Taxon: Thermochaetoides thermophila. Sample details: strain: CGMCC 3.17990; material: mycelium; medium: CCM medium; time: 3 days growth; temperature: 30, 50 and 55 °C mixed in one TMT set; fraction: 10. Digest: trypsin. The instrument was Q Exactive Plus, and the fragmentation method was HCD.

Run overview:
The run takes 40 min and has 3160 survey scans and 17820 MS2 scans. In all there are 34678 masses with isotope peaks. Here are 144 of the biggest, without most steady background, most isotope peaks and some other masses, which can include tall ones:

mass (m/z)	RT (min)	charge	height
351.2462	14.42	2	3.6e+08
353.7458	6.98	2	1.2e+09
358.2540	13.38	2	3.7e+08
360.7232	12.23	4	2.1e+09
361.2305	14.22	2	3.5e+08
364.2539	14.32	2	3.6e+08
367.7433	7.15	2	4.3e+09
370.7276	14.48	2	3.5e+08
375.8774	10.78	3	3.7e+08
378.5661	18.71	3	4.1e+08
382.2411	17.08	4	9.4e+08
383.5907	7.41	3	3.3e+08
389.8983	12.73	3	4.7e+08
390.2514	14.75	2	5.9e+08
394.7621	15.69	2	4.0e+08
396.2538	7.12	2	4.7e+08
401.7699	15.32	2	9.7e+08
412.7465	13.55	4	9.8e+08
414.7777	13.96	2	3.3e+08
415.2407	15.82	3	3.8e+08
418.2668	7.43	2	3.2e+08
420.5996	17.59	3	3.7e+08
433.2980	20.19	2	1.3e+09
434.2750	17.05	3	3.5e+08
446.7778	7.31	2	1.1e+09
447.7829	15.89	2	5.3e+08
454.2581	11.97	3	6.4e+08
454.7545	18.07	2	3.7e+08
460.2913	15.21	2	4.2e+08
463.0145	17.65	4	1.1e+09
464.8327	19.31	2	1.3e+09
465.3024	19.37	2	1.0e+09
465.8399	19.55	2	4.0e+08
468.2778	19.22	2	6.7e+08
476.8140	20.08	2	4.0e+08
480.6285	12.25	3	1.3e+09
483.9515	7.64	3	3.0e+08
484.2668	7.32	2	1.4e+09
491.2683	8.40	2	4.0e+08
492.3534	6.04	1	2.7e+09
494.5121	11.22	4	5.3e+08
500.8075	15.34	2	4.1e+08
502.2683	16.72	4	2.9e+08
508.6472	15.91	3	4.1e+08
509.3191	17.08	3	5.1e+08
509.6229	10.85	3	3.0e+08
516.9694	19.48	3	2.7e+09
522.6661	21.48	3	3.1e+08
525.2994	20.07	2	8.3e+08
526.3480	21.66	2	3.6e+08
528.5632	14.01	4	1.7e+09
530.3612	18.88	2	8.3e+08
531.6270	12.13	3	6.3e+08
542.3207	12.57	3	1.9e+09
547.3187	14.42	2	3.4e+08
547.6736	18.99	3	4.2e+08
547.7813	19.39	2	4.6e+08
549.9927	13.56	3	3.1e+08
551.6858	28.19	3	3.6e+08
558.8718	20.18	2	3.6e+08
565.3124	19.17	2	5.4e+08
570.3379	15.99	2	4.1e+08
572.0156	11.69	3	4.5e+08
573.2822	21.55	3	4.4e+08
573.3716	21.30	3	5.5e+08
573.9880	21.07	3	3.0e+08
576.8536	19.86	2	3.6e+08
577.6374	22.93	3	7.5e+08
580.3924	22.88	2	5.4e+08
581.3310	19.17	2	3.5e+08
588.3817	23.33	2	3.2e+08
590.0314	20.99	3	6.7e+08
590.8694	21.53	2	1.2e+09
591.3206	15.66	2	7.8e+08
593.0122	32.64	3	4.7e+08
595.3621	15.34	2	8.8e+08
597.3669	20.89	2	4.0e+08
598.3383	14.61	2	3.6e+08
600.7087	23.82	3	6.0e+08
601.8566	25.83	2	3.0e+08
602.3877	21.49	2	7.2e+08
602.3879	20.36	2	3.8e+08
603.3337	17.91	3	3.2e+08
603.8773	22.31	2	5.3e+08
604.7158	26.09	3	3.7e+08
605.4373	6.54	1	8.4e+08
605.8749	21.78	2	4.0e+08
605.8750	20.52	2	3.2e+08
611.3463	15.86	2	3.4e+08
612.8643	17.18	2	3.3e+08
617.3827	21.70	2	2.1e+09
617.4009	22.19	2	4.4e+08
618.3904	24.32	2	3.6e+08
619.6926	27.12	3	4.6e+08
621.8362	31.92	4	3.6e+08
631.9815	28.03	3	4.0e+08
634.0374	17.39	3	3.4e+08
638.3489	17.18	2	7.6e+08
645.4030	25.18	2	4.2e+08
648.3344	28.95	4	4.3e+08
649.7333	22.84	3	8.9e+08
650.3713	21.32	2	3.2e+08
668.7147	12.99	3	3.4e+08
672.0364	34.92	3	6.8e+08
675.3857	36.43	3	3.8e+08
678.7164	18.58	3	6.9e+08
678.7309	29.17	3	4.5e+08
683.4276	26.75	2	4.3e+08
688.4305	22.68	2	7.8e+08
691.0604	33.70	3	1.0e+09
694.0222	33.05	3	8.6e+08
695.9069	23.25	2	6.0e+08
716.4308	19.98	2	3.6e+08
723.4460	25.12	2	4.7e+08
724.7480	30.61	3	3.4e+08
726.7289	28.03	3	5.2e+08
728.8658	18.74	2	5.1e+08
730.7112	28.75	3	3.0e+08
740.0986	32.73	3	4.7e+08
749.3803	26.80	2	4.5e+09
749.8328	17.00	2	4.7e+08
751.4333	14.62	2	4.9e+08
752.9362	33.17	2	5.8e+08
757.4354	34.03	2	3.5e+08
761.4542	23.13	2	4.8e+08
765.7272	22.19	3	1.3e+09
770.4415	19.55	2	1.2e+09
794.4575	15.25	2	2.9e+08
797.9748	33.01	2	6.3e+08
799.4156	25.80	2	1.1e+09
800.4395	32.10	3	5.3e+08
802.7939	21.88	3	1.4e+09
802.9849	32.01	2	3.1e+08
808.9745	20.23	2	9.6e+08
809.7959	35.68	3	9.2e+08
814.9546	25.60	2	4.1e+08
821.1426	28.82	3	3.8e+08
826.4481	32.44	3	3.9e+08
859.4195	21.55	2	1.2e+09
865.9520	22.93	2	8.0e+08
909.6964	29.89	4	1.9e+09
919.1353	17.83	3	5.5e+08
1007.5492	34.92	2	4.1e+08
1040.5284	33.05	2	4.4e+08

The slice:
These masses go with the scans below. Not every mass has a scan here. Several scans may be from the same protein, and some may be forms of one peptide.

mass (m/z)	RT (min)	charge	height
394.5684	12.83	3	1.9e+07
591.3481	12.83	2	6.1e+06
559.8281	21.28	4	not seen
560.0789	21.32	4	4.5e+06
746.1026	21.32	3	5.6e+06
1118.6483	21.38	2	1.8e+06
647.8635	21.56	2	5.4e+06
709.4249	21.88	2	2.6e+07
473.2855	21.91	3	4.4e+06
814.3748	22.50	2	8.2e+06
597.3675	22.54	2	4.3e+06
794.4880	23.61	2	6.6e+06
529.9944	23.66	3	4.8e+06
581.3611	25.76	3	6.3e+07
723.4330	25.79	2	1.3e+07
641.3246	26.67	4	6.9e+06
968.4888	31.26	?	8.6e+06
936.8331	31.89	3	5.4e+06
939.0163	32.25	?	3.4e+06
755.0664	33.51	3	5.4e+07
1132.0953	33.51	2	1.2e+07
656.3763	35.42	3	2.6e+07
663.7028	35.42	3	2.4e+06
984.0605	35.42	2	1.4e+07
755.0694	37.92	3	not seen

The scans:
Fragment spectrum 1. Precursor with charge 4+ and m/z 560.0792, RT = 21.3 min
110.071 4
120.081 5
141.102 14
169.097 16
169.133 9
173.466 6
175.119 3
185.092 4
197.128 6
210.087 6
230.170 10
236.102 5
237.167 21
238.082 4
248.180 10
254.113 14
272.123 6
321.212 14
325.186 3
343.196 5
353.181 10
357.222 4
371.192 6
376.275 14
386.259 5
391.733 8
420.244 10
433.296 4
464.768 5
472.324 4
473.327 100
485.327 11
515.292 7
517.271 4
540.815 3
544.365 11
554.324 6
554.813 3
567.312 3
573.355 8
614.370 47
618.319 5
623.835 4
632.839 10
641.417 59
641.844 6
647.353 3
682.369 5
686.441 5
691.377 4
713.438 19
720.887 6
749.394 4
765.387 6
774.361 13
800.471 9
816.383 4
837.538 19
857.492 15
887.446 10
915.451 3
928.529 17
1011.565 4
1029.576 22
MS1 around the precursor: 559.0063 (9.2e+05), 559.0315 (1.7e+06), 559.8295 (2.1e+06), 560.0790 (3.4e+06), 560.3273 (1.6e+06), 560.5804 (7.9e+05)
Plausible peptides:
- [TMT6plex]-GVVEVSGATPSSVPVPAPK[TMT6plex] as its M+1 isotope: almost certain, 99%
From: Coronin (CTHT_0070970, G0SFI7, Chaetomium thermophilum)
Ion assignments: 376.275 = y1, 473.327 = y2, 237.167 = y2++, 544.365 = y3, 641.417 = y4, 321.212 = y4++, 837.538 = y6, 386.259 = b2, 485.327 = b3, 614.370 = b4, 713.438 = b5, 800.471 = b6, 857.492 = b7, 928.529 = b8, 1029.576 = b9, 1011.565 = b9-H2O, 141.102 = PA-CO internal, 169.097 = PA internal, 169.133 = VP-CO internal, 185.092 = PS internal, 197.128 = VP internal, 254.113 = PSS-H2O internal, 272.123 = PSS internal, 371.192 = PSSV internal, 567.312 = PSSVPV internal, 230.170 = cleaved tag

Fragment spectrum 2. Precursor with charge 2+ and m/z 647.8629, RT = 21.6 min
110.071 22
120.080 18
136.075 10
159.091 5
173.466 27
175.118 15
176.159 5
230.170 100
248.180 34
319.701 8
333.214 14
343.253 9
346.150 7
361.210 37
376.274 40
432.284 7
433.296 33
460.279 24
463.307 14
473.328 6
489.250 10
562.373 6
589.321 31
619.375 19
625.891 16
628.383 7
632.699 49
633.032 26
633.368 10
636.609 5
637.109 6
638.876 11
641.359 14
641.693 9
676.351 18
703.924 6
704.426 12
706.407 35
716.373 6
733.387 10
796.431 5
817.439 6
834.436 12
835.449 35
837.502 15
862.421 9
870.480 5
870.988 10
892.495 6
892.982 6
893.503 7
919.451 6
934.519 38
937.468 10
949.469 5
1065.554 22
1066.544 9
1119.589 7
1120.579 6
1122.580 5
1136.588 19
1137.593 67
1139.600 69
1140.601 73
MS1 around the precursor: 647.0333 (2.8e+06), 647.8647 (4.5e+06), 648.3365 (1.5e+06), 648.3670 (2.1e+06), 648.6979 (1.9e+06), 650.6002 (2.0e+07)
Plausible peptides:
- [TMT6plex]-MVESWGK[TMT6plex]: almost certain, 99%
From: Large ribosomal subunit protein mL50 (CTHT_0044990, G0S991, Chaetomium thermophilum)
Ion assignments: 376.274 = y1, 433.296 = y2, 619.375 = y3, 706.407 = y4, 835.449 = y5, 934.519 = y6, 361.210 = b1, 460.279 = b2, 589.321 = b3, 676.351 = b4, 919.451 = b6, 817.439 = y5-H2O, 333.214 = a1, 432.284 = a2, 159.091 = W immonium, 230.170 = cleaved tag

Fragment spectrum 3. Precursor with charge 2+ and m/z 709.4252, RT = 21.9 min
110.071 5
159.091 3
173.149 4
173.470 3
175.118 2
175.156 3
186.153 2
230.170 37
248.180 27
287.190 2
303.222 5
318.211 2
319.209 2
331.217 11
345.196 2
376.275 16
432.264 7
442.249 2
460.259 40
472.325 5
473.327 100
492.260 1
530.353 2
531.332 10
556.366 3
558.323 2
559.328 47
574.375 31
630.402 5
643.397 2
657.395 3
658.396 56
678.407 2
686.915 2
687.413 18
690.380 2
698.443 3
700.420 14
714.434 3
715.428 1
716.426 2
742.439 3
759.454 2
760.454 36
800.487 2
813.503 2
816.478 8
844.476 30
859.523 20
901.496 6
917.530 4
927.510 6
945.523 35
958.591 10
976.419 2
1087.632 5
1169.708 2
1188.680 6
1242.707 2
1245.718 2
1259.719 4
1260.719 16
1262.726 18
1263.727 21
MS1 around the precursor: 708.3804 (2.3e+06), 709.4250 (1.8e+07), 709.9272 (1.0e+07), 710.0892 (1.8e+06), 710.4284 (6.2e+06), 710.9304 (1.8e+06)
Plausible peptides:
- [TMT6plex]-TEVVWTPK[TMT6plex]: almost certain, 99%
From: Large ribosomal subunit protein mL50 (CTHT_0044990, G0S991, Chaetomium thermophilum)
Ion assignments: 376.275 = y1, 473.327 = y2, 574.375 = y3, 760.454 = y4, 859.523 = y5, 958.591 = y6, 1087.632 = y7, 331.217 = b1, 460.259 = b2, 559.328 = b3, 658.396 = b4, 844.476 = b5, 945.523 = b6, 556.366 = y3-H2O, 742.439 = y4-H2O, 442.249 = b2-H2O, 927.510 = b6-H2O, 303.222 = a1, 432.264 = a2, 531.332 = a3, 630.402 = a4, 816.478 = a5, 917.530 = a6, 700.420 = precursor-H2O++, 159.091 = W immonium, 230.170 = cleaved tag

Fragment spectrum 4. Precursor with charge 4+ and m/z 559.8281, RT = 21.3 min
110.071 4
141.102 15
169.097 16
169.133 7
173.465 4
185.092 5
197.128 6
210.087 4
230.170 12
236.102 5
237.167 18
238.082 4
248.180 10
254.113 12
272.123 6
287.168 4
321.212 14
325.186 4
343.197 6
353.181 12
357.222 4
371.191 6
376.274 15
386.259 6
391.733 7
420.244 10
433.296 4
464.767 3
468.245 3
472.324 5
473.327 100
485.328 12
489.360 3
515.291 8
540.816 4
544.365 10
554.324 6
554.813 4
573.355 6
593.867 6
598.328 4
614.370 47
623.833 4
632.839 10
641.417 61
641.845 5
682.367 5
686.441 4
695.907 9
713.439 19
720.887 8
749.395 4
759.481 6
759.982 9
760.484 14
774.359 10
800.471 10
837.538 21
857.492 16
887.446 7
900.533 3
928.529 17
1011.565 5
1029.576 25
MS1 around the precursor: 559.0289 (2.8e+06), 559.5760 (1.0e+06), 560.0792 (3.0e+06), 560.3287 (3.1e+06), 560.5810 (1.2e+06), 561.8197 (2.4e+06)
Plausible peptides:
- [TMT6plex]-GVVEVSGATPSSVPVPAPK[TMT6plex]: almost certain, 99%
From: Coronin (CTHT_0070970, G0SFI7, Chaetomium thermophilum)
Ion assignments: 376.274 = y1, 473.327 = y2, 237.167 = y2++, 544.365 = y3, 641.417 = y4, 321.212 = y4++, 837.538 = y6, 386.259 = b2, 485.328 = b3, 614.370 = b4, 713.439 = b5, 800.471 = b6, 857.492 = b7, 928.529 = b8, 1029.576 = b9, 1011.565 = b9-H2O, 900.533 = a8, 141.102 = PA-CO internal, 169.097 = PA internal, 169.133 = VP-CO internal, 185.092 = PS internal, 197.128 = VP internal, 254.113 = PSS-H2O internal, 272.123 = PSS internal, 371.191 = PSSV internal, 468.245 = PSSVP internal, 230.170 = cleaved tag

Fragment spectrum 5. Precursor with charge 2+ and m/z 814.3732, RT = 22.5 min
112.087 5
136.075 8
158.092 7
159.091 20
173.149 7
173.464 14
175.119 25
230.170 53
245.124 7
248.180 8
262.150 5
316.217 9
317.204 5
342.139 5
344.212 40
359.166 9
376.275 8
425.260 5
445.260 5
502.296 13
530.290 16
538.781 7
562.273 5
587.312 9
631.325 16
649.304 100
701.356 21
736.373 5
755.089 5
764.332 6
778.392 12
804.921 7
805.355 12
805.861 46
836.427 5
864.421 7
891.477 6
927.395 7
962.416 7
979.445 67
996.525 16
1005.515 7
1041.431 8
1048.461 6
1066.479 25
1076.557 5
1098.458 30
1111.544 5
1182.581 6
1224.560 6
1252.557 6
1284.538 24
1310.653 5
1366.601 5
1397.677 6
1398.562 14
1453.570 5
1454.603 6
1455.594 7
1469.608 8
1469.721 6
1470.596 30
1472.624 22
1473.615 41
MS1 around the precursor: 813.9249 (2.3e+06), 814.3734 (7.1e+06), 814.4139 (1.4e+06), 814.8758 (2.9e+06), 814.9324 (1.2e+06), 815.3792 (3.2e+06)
Plausible peptides:
- [TMT6plex]-NWGNYDSWNSR: almost certain, 99%
From: ATP-dependent RNA helicase DED1 (CTHT_0065070, G0SG53, Chaetomium thermophilum)
Ion assignments: 175.119 = y1, 262.150 = y2, 562.273 = y4, 649.304 = y5, 764.332 = y6, 927.395 = y7, 1041.431 = y8, 1098.458 = y9, 1284.538 = y10, 344.212 = b1, 530.290 = b2, 587.312 = b3, 701.356 = b4, 864.421 = b5, 979.445 = b6, 1066.479 = b7, 1252.557 = b8, 1366.601 = b9, 158.092 = y1-NH3, 245.124 = y2-NH3, 359.166 = y3-NH3, 962.416 = b6-NH3, 1048.461 = b7-H2O, 316.217 = a1, 502.296 = a2, 836.427 = a5, 1224.560 = a8, 805.861 = precursor-NH3++, 112.087 = R-NH3 immonium, 136.075 = Y immonium, 159.091 = W immonium, 230.170 = cleaved tag

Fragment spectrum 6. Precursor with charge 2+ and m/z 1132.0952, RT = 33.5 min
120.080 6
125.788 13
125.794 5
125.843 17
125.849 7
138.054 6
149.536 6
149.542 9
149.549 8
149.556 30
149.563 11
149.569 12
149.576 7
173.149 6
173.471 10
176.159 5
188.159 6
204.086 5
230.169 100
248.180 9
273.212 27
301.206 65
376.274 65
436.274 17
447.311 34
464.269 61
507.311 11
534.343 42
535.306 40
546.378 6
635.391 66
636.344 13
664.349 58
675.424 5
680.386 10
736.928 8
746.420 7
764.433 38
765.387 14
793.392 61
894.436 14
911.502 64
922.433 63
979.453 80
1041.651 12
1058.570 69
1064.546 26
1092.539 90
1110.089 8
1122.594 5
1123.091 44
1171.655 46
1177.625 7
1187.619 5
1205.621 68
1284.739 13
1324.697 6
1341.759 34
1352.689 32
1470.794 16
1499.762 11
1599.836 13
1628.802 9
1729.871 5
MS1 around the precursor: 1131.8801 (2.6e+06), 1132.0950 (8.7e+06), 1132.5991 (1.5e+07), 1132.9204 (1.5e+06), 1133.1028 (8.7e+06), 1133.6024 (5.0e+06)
Plausible peptides:
- [TMT6plex]-AYAEEEGLLFFETSAK[TMT6plex]: almost certain, 99%
From: Vacuolar protein sorting-associated protein 21-like protein (CTHT_0070620, G0SHN0, Chaetomium thermophilum)
Ion assignments: 376.274 = y1, 447.311 = y2, 534.343 = y3, 635.391 = y4, 764.433 = y5, 911.502 = y6, 1058.570 = y7, 1171.655 = y8, 1284.739 = y9, 1341.759 = y10, 1470.794 = y11, 1599.836 = y12, 301.206 = b1, 464.269 = b2, 535.306 = b3, 664.349 = b4, 793.392 = b5, 922.433 = b6, 979.453 = b7, 1092.539 = b8, 1205.621 = b9, 1352.689 = b10, 1499.762 = b11, 1628.802 = b12, 746.420 = y5-H2O, 1187.619 = b9-H2O, 273.212 = a1, 436.274 = a2, 507.311 = a3, 894.436 = a6, 1064.546 = a8, 1177.625 = a9, 1324.697 = a10, 1123.091 = precursor-H2O++, 120.080 = F immonium, 230.169 = cleaved tag

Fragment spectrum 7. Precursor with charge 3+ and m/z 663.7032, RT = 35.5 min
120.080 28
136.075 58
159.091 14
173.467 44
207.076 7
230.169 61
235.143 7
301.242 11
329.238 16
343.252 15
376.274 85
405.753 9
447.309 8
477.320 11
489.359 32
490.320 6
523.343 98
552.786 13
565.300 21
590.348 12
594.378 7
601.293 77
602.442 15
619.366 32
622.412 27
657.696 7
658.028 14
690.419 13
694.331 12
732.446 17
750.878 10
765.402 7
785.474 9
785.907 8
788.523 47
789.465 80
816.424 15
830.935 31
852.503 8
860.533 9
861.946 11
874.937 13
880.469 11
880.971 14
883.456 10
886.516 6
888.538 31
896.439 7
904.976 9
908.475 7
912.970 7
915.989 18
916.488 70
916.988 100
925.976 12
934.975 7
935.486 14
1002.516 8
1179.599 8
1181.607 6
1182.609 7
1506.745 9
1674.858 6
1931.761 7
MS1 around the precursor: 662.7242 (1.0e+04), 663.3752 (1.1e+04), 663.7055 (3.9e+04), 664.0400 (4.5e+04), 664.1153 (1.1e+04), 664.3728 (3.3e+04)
Plausible peptides:
- [TMT6plex]-VFNVFGGNDWLLK[TMT6plex] with a sodium ion in place of a proton (+21.982 Da); the site is not settled: highly likely, 90%
From: Large ribosomal subunit protein mL50 (CTHT_0044990, G0S991, Chaetomium thermophilum)
Ion assignments: 376.274 = y1, 489.359 = y2, 602.442 = y3, 788.523 = y4, 830.935 = y12++, 329.238 = b1, 590.348 = b3, 301.242 = a1, 657.696 = precursor-H2O+++, 658.028 = precursor-NH3+++, 120.080 = F immonium, 159.091 = W immonium, 230.169 = cleaved tag

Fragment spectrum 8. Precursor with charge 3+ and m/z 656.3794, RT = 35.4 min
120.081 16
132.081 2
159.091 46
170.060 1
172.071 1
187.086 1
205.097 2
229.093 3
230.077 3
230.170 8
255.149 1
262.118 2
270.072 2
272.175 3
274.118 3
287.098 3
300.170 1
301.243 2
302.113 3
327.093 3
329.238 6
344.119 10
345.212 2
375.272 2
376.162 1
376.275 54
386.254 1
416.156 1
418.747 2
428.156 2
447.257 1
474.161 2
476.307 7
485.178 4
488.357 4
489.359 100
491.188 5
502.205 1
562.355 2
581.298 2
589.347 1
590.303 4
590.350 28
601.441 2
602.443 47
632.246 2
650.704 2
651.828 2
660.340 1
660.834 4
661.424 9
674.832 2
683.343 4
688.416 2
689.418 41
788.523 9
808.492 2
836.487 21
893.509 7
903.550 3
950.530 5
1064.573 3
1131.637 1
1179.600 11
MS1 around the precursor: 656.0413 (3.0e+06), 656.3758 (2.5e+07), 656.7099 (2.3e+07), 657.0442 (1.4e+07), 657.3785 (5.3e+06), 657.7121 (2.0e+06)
Against scan 7, this peptide measures about 21.97 Da lighter. Shared peaks include scan 7's b1, b3, y1, y2, y3 and y4.
Plausible peptides:
- [TMT6plex]-VFNVFGGNDWLLK[TMT6plex]: highly likely, 90%
From: Large ribosomal subunit protein mL50 (CTHT_0044990, G0S991, Chaetomium thermophilum)
Ion assignments: 376.275 = y1, 489.359 = y2, 602.443 = y3, 788.523 = y4, 903.550 = y5, 1131.637 = y8, 329.238 = b1, 476.307 = b2, 590.350 = b3, 689.418 = b4, 836.487 = b5, 893.509 = b6, 950.530 = b7, 1064.573 = b8, 1179.600 = b9, 386.254 = y4-NH3++, 301.243 = a1, 562.355 = a3, 661.424 = a4, 808.492 = a5, 650.704 = precursor-NH3+++, 172.071 = GN internal, 205.097 = FG internal, 229.093 = GGN internal, 230.077 = ND internal, 262.118 = FN internal, 272.175 = WL-CO internal, 274.118 = DW-CO internal, 287.098 = GND internal, 300.170 = WL internal, 302.113 = DW internal, 344.119 = GGND internal, 376.162 = FGGN internal, 416.156 = NDW internal, 120.081 = F immonium, 159.091 = W immonium, 230.170 = cleaved tag

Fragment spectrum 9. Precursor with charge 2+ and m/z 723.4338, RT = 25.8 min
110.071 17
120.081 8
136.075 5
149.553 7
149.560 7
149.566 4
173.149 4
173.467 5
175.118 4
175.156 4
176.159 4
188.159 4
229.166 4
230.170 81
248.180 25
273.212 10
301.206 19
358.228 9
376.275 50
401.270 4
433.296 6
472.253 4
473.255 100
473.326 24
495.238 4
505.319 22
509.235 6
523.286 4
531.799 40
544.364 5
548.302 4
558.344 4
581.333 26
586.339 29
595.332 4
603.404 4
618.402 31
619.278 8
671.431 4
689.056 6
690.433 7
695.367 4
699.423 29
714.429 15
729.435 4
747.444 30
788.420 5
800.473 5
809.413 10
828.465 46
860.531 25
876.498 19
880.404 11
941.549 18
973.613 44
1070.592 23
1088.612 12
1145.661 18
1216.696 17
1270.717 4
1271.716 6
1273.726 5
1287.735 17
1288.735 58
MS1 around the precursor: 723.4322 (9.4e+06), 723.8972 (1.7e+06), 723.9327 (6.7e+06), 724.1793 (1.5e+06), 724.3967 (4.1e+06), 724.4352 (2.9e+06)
Plausible peptides:
- [TMT6plex]-AGDILELEK[TMT6plex]: almost certain, 99%
From: Protein kinase domain-containing protein (CTHT_0036940, G0S7N3, Chaetomium thermophilum)
Ion assignments: 376.275 = y1, 505.319 = y2, 618.402 = y3, 747.444 = y4, 860.531 = y5, 973.613 = y6, 1145.661 = y8, 301.206 = b1, 358.228 = b2, 473.255 = b3, 586.339 = b4, 699.423 = b5, 828.465 = b6, 941.549 = b7, 1070.592 = b8, 729.435 = y4-H2O, 273.212 = a1, 558.344 = a4, 671.431 = a5, 800.473 = a6, 714.429 = precursor-H2O++, 230.170 = cleaved tag

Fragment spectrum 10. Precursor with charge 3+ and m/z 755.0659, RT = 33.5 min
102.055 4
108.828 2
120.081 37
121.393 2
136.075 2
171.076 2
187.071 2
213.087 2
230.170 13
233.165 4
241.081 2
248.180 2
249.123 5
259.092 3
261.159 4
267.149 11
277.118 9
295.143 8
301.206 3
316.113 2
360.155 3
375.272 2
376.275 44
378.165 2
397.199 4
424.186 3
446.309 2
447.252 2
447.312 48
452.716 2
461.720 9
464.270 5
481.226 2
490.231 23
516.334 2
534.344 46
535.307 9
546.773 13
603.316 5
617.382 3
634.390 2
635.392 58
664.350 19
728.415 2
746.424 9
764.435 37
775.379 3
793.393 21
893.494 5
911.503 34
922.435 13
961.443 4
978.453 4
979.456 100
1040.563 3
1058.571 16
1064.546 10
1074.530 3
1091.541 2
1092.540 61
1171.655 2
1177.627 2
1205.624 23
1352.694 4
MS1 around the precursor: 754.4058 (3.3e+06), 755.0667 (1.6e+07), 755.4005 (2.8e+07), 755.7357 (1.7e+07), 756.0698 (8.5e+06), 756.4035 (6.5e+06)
The same neutral mass as scan 6, in a different charge state and at about the same time. The peaks in common include scan 6's y1, y2, y3, y4, y5, y6, y7 and y8.
Plausible peptides:
- [TMT6plex]-AYAEEEGLLFFETSAK[TMT6plex]: almost certain, 99%
From: Vacuolar protein sorting-associated protein 21-like protein (CTHT_0070620, G0SHN0, Chaetomium thermophilum)
Ion assignments: 376.275 = y1, 447.312 = y2, 534.344 = y3, 635.392 = y4, 764.435 = y5, 911.503 = y6, 1058.571 = y7, 1171.655 = y8, 301.206 = b1, 464.270 = b2, 535.307 = b3, 664.350 = b4, 793.393 = b5, 922.435 = b6, 979.456 = b7, 1092.540 = b8, 1205.624 = b9, 1352.694 = b10, 516.334 = y3-H2O, 617.382 = y4-H2O, 746.424 = y5-H2O, 893.494 = y6-H2O, 447.252 = y6-H2O++, 1040.563 = y7-H2O, 775.379 = b5-H2O, 961.443 = b7-H2O, 1074.530 = b8-H2O, 1064.546 = a8, 1177.627 = a9, 187.071 = EG internal, 233.165 = LF-CO internal, 241.081 = EE-H2O internal, 249.123 = FE-CO internal, 259.092 = EE internal, 261.159 = LF internal, 267.149 = FF-CO internal, 277.118 = FE internal, 295.143 = FF internal, 316.113 = EEG internal, 360.155 = FET-H2O internal, 378.165 = FET internal, 424.186 = FFE internal, 102.055 = E immonium, 120.081 = F immonium, 136.075 = Y immonium, 230.170 = cleaved tag

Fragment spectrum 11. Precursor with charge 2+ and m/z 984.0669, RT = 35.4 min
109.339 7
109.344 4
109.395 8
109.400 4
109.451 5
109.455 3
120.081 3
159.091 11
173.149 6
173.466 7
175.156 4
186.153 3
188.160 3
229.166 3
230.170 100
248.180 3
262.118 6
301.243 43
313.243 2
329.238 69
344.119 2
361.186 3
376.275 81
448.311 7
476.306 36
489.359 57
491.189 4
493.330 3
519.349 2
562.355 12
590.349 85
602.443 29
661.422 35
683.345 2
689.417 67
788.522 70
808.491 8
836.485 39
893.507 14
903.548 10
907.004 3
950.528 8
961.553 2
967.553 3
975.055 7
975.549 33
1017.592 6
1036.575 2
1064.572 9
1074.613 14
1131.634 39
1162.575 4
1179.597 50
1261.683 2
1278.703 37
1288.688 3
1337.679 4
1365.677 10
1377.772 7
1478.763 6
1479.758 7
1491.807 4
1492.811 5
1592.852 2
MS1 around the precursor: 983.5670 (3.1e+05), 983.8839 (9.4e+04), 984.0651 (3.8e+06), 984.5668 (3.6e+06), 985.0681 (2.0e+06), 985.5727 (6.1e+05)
The same neutral mass as scan 8, in a different charge state and at about the same time. Shared peaks include that scan's b8, b9, y1, y2, y3, y4, y5 and y8.
Plausible peptides:
- [TMT6plex]-VFNVFGGNDWLLK[TMT6plex]: highly likely, 90%
From: Large ribosomal subunit protein mL50 (CTHT_0044990, G0S991, Chaetomium thermophilum)
Ion assignments: 376.275 = y1, 489.359 = y2, 602.443 = y3, 788.522 = y4, 903.548 = y5, 1017.592 = y6, 1074.613 = y7, 1131.634 = y8, 1278.703 = y9, 1377.772 = y10, 1491.807 = y11, 329.238 = b1, 476.306 = b2, 590.349 = b3, 689.417 = b4, 836.485 = b5, 893.507 = b6, 950.528 = b7, 1064.572 = b8, 1179.597 = b9, 1365.677 = b10, 1478.763 = b11, 1261.683 = y9-NH3, 1162.575 = b9-NH3, 301.243 = a1, 448.311 = a2, 562.355 = a3, 661.422 = a4, 808.491 = a5, 1036.575 = a8, 1337.679 = a10, 975.055 = precursor-H2O++, 975.549 = precursor-NH3++, 262.118 = FN internal, 344.119 = GGND internal, 361.186 = FNV internal, 120.081 = F immonium, 159.091 = W immonium, 230.170 = cleaved tag, 1479.758 = b11 isotope, 1492.811 = y11 isotope

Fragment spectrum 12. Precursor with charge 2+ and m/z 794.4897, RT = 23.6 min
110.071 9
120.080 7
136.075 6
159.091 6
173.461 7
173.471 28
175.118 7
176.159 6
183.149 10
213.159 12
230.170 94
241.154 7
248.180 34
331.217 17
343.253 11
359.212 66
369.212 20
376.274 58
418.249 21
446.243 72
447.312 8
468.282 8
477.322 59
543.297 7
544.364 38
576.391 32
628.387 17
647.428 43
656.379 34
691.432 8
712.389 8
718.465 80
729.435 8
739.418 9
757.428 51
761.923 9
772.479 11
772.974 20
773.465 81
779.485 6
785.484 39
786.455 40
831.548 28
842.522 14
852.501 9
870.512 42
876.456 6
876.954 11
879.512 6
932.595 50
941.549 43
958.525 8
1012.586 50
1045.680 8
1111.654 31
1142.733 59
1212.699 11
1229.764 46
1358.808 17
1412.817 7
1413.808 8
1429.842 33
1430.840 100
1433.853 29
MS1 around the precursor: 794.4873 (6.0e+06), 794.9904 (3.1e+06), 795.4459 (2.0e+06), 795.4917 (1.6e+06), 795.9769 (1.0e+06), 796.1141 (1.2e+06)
Plausible peptides:
- [TMT6plex]-ESPITIAAVTK[TMT6plex]: almost certain, 99%
From: D-xylose 1-dehydrogenase (NADP(+), D-xylono-1,5-lactone-forming) (CTHT_0008410, G0S017, Chaetomium thermophilum)
Ion assignments: 376.274 = y1, 477.322 = y2, 576.391 = y3, 647.428 = y4, 718.465 = y5, 831.548 = y6, 932.595 = y7, 1045.680 = y8, 1142.733 = y9, 1229.764 = y10, 359.212 = b1, 446.243 = b2, 543.297 = b3, 656.379 = b4, 757.428 = b5, 870.512 = b6, 941.549 = b7, 1012.586 = b8, 1111.654 = b9, 1212.699 = b10, 739.418 = b5-H2O, 852.501 = b6-H2O, 331.217 = a1, 418.249 = a2, 628.387 = a4, 729.435 = a5, 842.522 = a6, 785.484 = precursor-H2O++, 230.170 = cleaved tag

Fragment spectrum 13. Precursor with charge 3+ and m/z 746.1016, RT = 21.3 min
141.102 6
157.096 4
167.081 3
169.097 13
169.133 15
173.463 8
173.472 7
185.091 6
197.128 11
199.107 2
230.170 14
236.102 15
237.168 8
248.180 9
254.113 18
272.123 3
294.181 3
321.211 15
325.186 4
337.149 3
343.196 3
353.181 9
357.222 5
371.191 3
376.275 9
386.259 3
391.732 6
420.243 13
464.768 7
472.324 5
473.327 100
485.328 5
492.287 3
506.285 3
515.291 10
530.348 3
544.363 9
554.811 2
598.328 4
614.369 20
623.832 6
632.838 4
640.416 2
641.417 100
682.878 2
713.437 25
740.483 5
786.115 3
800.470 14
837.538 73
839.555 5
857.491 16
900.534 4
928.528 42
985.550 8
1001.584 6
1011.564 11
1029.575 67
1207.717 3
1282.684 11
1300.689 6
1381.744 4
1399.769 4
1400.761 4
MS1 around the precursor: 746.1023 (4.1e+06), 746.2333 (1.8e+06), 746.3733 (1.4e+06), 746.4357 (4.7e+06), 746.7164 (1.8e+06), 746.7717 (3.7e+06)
Same neutral mass as scan 4, at another charge and at about the same time. Recurring here: that scan's b9, y1, y2, y2++, y3, y4, y4++ and y6.
Plausible peptides:
- [TMT6plex]-GVVEVSGATPSSVPVPAPK[TMT6plex]: almost certain, 99%
From: Coronin (CTHT_0070970, G0SFI7, Chaetomium thermophilum)
Ion assignments: 376.275 = y1, 473.327 = y2, 237.168 = y2++, 544.363 = y3, 641.417 = y4, 321.211 = y4++, 740.483 = y5, 837.538 = y6, 1207.717 = y10, 386.259 = b2, 485.328 = b3, 614.369 = b4, 713.437 = b5, 800.470 = b6, 857.491 = b7, 928.528 = b8, 1029.575 = b9, 1300.689 = b12, 1399.769 = b13, 1011.564 = b9-H2O, 1282.684 = b12-H2O, 1381.744 = b13-H2O, 900.534 = a8, 1001.584 = a9, 141.102 = PA-CO internal, 157.096 = PS-CO internal, 167.081 = PS-H2O internal, 169.097 = PA internal, 169.133 = VP-CO internal, 185.091 = PS internal, 197.128 = VP internal, 199.107 = TP internal, 254.113 = PSS-H2O internal, 272.123 = PSS internal, 294.181 = PVP internal, 371.191 = PSSV internal, 230.170 = cleaved tag, 1400.761 = b13 isotope

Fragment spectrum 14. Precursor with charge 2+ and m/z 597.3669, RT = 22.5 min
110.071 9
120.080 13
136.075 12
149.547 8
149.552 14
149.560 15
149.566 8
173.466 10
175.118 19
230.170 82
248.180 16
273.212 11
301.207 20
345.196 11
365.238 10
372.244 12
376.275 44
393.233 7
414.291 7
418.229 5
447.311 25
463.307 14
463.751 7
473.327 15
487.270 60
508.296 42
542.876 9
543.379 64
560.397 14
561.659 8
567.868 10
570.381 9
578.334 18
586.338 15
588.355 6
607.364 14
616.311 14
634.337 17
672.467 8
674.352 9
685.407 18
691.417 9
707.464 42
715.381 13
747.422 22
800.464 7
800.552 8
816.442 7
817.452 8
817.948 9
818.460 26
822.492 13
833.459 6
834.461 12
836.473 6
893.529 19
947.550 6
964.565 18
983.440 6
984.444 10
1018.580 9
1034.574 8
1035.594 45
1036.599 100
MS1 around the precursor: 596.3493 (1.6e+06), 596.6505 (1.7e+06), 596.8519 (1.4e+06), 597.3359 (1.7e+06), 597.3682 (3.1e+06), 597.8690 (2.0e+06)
Plausible peptides:
- [TMT6plex]-AADFLAK[TMT6plex]: almost certain, 99%
From: D-xylose 1-dehydrogenase (NADP(+), D-xylono-1,5-lactone-forming) (CTHT_0008410, G0S017, Chaetomium thermophilum)
Ion assignments: 376.275 = y1, 447.311 = y2, 560.397 = y3, 707.464 = y4, 822.492 = y5, 893.529 = y6, 301.207 = b1, 372.244 = b2, 487.270 = b3, 634.337 = b4, 747.422 = b5, 818.460 = b6, 273.212 = a1, 120.080 = F immonium, 230.170 = cleaved tag

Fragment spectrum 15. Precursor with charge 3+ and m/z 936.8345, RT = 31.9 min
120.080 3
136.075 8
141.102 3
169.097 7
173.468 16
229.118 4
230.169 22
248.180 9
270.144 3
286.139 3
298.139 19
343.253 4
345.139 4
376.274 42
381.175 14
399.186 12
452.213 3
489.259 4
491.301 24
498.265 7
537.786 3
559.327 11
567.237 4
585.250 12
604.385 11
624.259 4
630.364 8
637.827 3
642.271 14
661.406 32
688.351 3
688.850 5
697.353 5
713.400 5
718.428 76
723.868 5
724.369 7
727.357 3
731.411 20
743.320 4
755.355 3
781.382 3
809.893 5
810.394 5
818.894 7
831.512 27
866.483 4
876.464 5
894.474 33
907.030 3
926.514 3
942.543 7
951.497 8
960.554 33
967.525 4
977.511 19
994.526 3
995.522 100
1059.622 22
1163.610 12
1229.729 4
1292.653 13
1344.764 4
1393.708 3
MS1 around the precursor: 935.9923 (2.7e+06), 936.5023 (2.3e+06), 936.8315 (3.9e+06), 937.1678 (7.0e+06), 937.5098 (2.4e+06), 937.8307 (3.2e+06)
Plausible peptides:
- [TMT6plex]-ITDATYTPAETADGLVEIGGLDK[TMT6plex]: almost certain, 99%
From: Large ribosomal subunit protein mL50 (CTHT_0044990, G0S991, Chaetomium thermophilum)
Ion assignments: 376.274 = y1, 491.301 = y2, 604.385 = y3, 661.406 = y4, 718.428 = y5, 831.512 = y6, 960.554 = y7, 1059.622 = y8, 1229.729 = y10, 1344.764 = y11, 343.253 = b1, 559.327 = b3, 630.364 = b4, 731.411 = b5, 894.474 = b6, 995.522 = b7, 1163.610 = b9, 1292.653 = b10, 1393.708 = b11, 942.543 = y7-H2O, 713.400 = b5-H2O, 876.464 = b6-H2O, 977.511 = b7-H2O, 866.483 = a6, 967.525 = a7, 141.102 = PA-CO internal, 169.097 = PA internal, 229.118 = VE internal, 270.144 = TPA internal, 286.139 = DGL internal, 298.139 = PAE internal, 345.139 = TADG internal, 399.186 = TPAE internal, 585.250 = PAETAD internal, 136.075 = Y immonium, 230.169 = cleaved tag

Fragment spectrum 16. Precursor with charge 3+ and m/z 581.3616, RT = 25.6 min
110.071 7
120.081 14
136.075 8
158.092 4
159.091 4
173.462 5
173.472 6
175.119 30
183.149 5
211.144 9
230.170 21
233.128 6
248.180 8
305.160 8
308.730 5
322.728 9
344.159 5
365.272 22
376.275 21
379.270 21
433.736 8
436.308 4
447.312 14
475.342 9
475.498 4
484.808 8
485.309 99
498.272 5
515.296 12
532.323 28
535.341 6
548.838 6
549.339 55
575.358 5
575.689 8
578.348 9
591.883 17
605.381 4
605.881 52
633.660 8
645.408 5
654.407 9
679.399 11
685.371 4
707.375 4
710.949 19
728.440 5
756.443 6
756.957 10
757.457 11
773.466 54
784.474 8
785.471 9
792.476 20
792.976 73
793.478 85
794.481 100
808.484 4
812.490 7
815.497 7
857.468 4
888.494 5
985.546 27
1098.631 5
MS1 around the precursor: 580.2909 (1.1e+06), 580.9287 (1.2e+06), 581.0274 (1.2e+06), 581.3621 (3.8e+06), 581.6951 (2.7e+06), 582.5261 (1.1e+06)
Plausible peptides:
- [TMT6plex]-GK[TMT6plex]LPDQIPLFR: almost certain, 99%
From: Coronin (CTHT_0070970, G0SFI7, Chaetomium thermophilum)
Ion assignments: 175.119 = y1, 532.323 = y4, 645.408 = y5, 773.466 = y6, 888.494 = y7, 985.546 = y8, 1098.631 = y9, 728.440 = y10++, 322.728 = b2++, 379.270 = b3++, 485.309 = b5++, 549.339 = b6++, 605.881 = b7++, 654.407 = b8++, 710.949 = b9++, 158.092 = y1-NH3, 305.160 = y2-NH3, 515.296 = y4-NH3, 756.443 = y6-NH3, 575.358 = precursor-H2O+++, 575.689 = precursor-NH3+++, 183.149 = LP-CO internal, 211.144 = LP internal, 120.081 = F immonium, 230.170 = cleaved tag

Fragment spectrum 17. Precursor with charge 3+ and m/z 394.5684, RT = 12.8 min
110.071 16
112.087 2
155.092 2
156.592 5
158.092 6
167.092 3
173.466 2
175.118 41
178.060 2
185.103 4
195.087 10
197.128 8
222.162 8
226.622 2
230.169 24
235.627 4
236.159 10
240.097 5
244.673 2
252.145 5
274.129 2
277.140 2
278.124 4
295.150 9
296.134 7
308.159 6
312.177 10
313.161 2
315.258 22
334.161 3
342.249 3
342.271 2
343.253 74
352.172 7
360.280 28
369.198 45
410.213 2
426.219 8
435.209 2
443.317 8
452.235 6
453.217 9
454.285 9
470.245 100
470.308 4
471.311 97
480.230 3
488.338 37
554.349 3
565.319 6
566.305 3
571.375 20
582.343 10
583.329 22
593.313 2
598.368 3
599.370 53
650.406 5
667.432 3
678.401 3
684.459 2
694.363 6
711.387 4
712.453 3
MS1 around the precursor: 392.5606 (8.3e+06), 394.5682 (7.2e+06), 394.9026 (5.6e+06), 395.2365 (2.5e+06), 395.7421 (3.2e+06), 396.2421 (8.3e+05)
Plausible peptides:
- [TMT6plex]-IQQLTGHR: almost certain, 99%
From: Large ribosomal subunit protein mL50 (CTHT_0044990, G0S991, Chaetomium thermophilum)
Ion assignments: 175.118 = y1, 312.177 = y2, 156.592 = y2++, 369.198 = y3, 185.103 = y3++, 470.245 = y4, 235.627 = y4++, 583.329 = y5, 711.387 = y6, 343.253 = b1, 471.311 = b2, 599.370 = b3, 712.453 = b4, 158.092 = y1-NH3, 295.150 = y2-NH3, 352.172 = y3-NH3, 452.235 = y4-H2O, 453.217 = y4-NH3, 226.622 = y4-H2O++, 565.319 = y5-H2O, 566.305 = y5-NH3, 694.363 = y6-NH3, 454.285 = b2-NH3, 582.343 = b3-NH3, 315.258 = a1, 443.317 = a2, 571.375 = a3, 684.459 = a4, 167.092 = GH-CO internal, 195.087 = GH internal, 278.124 = TGH-H2O internal, 296.134 = TGH internal, 110.071 = H immonium, 112.087 = R-NH3 immonium, 230.169 = cleaved tag

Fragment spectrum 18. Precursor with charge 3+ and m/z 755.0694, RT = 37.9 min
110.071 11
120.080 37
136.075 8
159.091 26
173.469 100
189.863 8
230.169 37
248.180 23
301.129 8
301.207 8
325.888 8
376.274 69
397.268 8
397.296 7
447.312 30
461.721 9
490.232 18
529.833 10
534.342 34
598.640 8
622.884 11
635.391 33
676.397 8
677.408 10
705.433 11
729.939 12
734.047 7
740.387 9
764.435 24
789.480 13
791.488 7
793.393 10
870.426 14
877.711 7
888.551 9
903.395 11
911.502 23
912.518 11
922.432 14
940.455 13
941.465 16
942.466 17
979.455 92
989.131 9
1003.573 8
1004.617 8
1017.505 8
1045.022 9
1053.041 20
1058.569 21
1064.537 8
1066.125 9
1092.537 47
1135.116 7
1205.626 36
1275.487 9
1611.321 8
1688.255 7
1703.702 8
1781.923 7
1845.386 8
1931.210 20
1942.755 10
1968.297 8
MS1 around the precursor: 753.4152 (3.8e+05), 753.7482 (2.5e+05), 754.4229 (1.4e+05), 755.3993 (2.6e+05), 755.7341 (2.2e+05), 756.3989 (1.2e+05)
The same precursor as scan 10, but 4 min later. The peaks in common include that scan's b9, y1, y2, y3, y4, y5, y6 and y7.
Plausible peptides:
- [TMT6plex]-AYAEEEGLLFFETSAK[TMT6plex]: almost certain, 99%
From: Vacuolar protein sorting-associated protein 21-like protein (CTHT_0070620, G0SHN0, Chaetomium thermophilum)
Ion assignments: 376.274 = y1, 447.312 = y2, 534.342 = y3, 635.391 = y4, 764.435 = y5, 911.502 = y6, 1058.569 = y7, 301.207 = b1, 793.393 = b5, 922.432 = b6, 979.455 = b7, 1092.537 = b8, 1205.626 = b9, 1781.923 = y14-H2O, 1064.537 = a8, 120.080 = F immonium, 136.075 = Y immonium, 230.169 = cleaved tag

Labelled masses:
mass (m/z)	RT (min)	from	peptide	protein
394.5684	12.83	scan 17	[TMT6plex]-IQQLTGHR	Large ribosomal subunit protein mL50 (G0S991)
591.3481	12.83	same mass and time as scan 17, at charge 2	[TMT6plex]-IQQLTGHR	Large ribosomal subunit protein mL50 (G0S991)
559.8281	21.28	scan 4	[TMT6plex]-GVVEVSGATPSSVPVPAPK[TMT6plex]	Coronin (G0SFI7)
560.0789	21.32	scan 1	[TMT6plex]-GVVEVSGATPSSVPVPAPK[TMT6plex] as its M+1 isotope	Coronin (G0SFI7)
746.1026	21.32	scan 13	[TMT6plex]-GVVEVSGATPSSVPVPAPK[TMT6plex]	Coronin (G0SFI7)
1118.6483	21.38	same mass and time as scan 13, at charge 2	[TMT6plex]-GVVEVSGATPSSVPVPAPK[TMT6plex]	Coronin (G0SFI7)
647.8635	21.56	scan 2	[TMT6plex]-MVESWGK[TMT6plex]	Large ribosomal subunit protein mL50 (G0S991)
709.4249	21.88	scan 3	[TMT6plex]-TEVVWTPK[TMT6plex]	Large ribosomal subunit protein mL50 (G0S991)
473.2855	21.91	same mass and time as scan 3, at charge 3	[TMT6plex]-TEVVWTPK[TMT6plex]	Large ribosomal subunit protein mL50 (G0S991)
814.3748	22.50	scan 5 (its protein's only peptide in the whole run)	[TMT6plex]-NWGNYDSWNSR	ATP-dependent RNA helicase DED1 (G0SG53) (rests on one peptide)
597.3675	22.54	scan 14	[TMT6plex]-AADFLAK[TMT6plex]	D-xylose 1-dehydrogenase (NADP(+), D-xylono-1,5-lactone-forming) (G0S017)
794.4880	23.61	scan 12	[TMT6plex]-ESPITIAAVTK[TMT6plex]	D-xylose 1-dehydrogenase (NADP(+), D-xylono-1,5-lactone-forming) (G0S017)
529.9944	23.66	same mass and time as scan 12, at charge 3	[TMT6plex]-ESPITIAAVTK[TMT6plex]	D-xylose 1-dehydrogenase (NADP(+), D-xylono-1,5-lactone-forming) (G0S017)
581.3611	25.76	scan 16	[TMT6plex]-GK[TMT6plex]LPDQIPLFR	Coronin (G0SFI7)
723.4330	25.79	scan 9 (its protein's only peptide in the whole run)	[TMT6plex]-AGDILELEK[TMT6plex]	Protein kinase domain-containing protein (G0S7N3) (rests on one peptide)
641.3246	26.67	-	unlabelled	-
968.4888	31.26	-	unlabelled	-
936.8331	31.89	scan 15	[TMT6plex]-ITDATYTPAETADGLVEIGGLDK[TMT6plex]	Large ribosomal subunit protein mL50 (G0S991)
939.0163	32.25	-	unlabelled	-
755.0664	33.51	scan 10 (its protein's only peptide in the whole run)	[TMT6plex]-AYAEEEGLLFFETSAK[TMT6plex]	Vacuolar protein sorting-associated protein 21-like protein (G0SHN0) (rests on one peptide)
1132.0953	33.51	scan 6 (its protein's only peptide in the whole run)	[TMT6plex]-AYAEEEGLLFFETSAK[TMT6plex]	Vacuolar protein sorting-associated protein 21-like protein (G0SHN0) (rests on one peptide)
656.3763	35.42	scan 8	[TMT6plex]-VFNVFGGNDWLLK[TMT6plex]	Large ribosomal subunit protein mL50 (G0S991)
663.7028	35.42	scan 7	[TMT6plex]-VFNVFGGNDWLLK[TMT6plex], carrying a sodium ion in place of a proton (+21.982 Da) at an undetermined site	Large ribosomal subunit protein mL50 (G0S991)
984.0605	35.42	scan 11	[TMT6plex]-VFNVFGGNDWLLK[TMT6plex]	Large ribosomal subunit protein mL50 (G0S991)
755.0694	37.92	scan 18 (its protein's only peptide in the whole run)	[TMT6plex]-AYAEEEGLLFFETSAK[TMT6plex]	Vacuolar protein sorting-associated protein 21-like protein (G0SHN0) (rests on one peptide)

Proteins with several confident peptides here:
- Scans 1, 4, 13 and 16: 2 peptides of Coronin (CTHT_0070970, G0SFI7, Chaetomium thermophilum). These scans cover residues 68-78 and 402-420 of its 653 residues.
- Scans 2, 3, 7, 8, 11, 15 and 17: 5 peptides of Large ribosomal subunit protein mL50 (CTHT_0044990, G0S991, Chaetomium thermophilum). These scans cover residues 117-139, 209-221, 270-277, 286-292 and 312-319 of its 1139 residues.
- Scans 12 and 14: 2 peptides of D-xylose 1-dehydrogenase (NADP(+), D-xylono-1,5-lactone-forming) (CTHT_0008410, G0S017, Chaetomium thermophilum). These scans cover residues 53-59 and 222-232 of its 391 residues.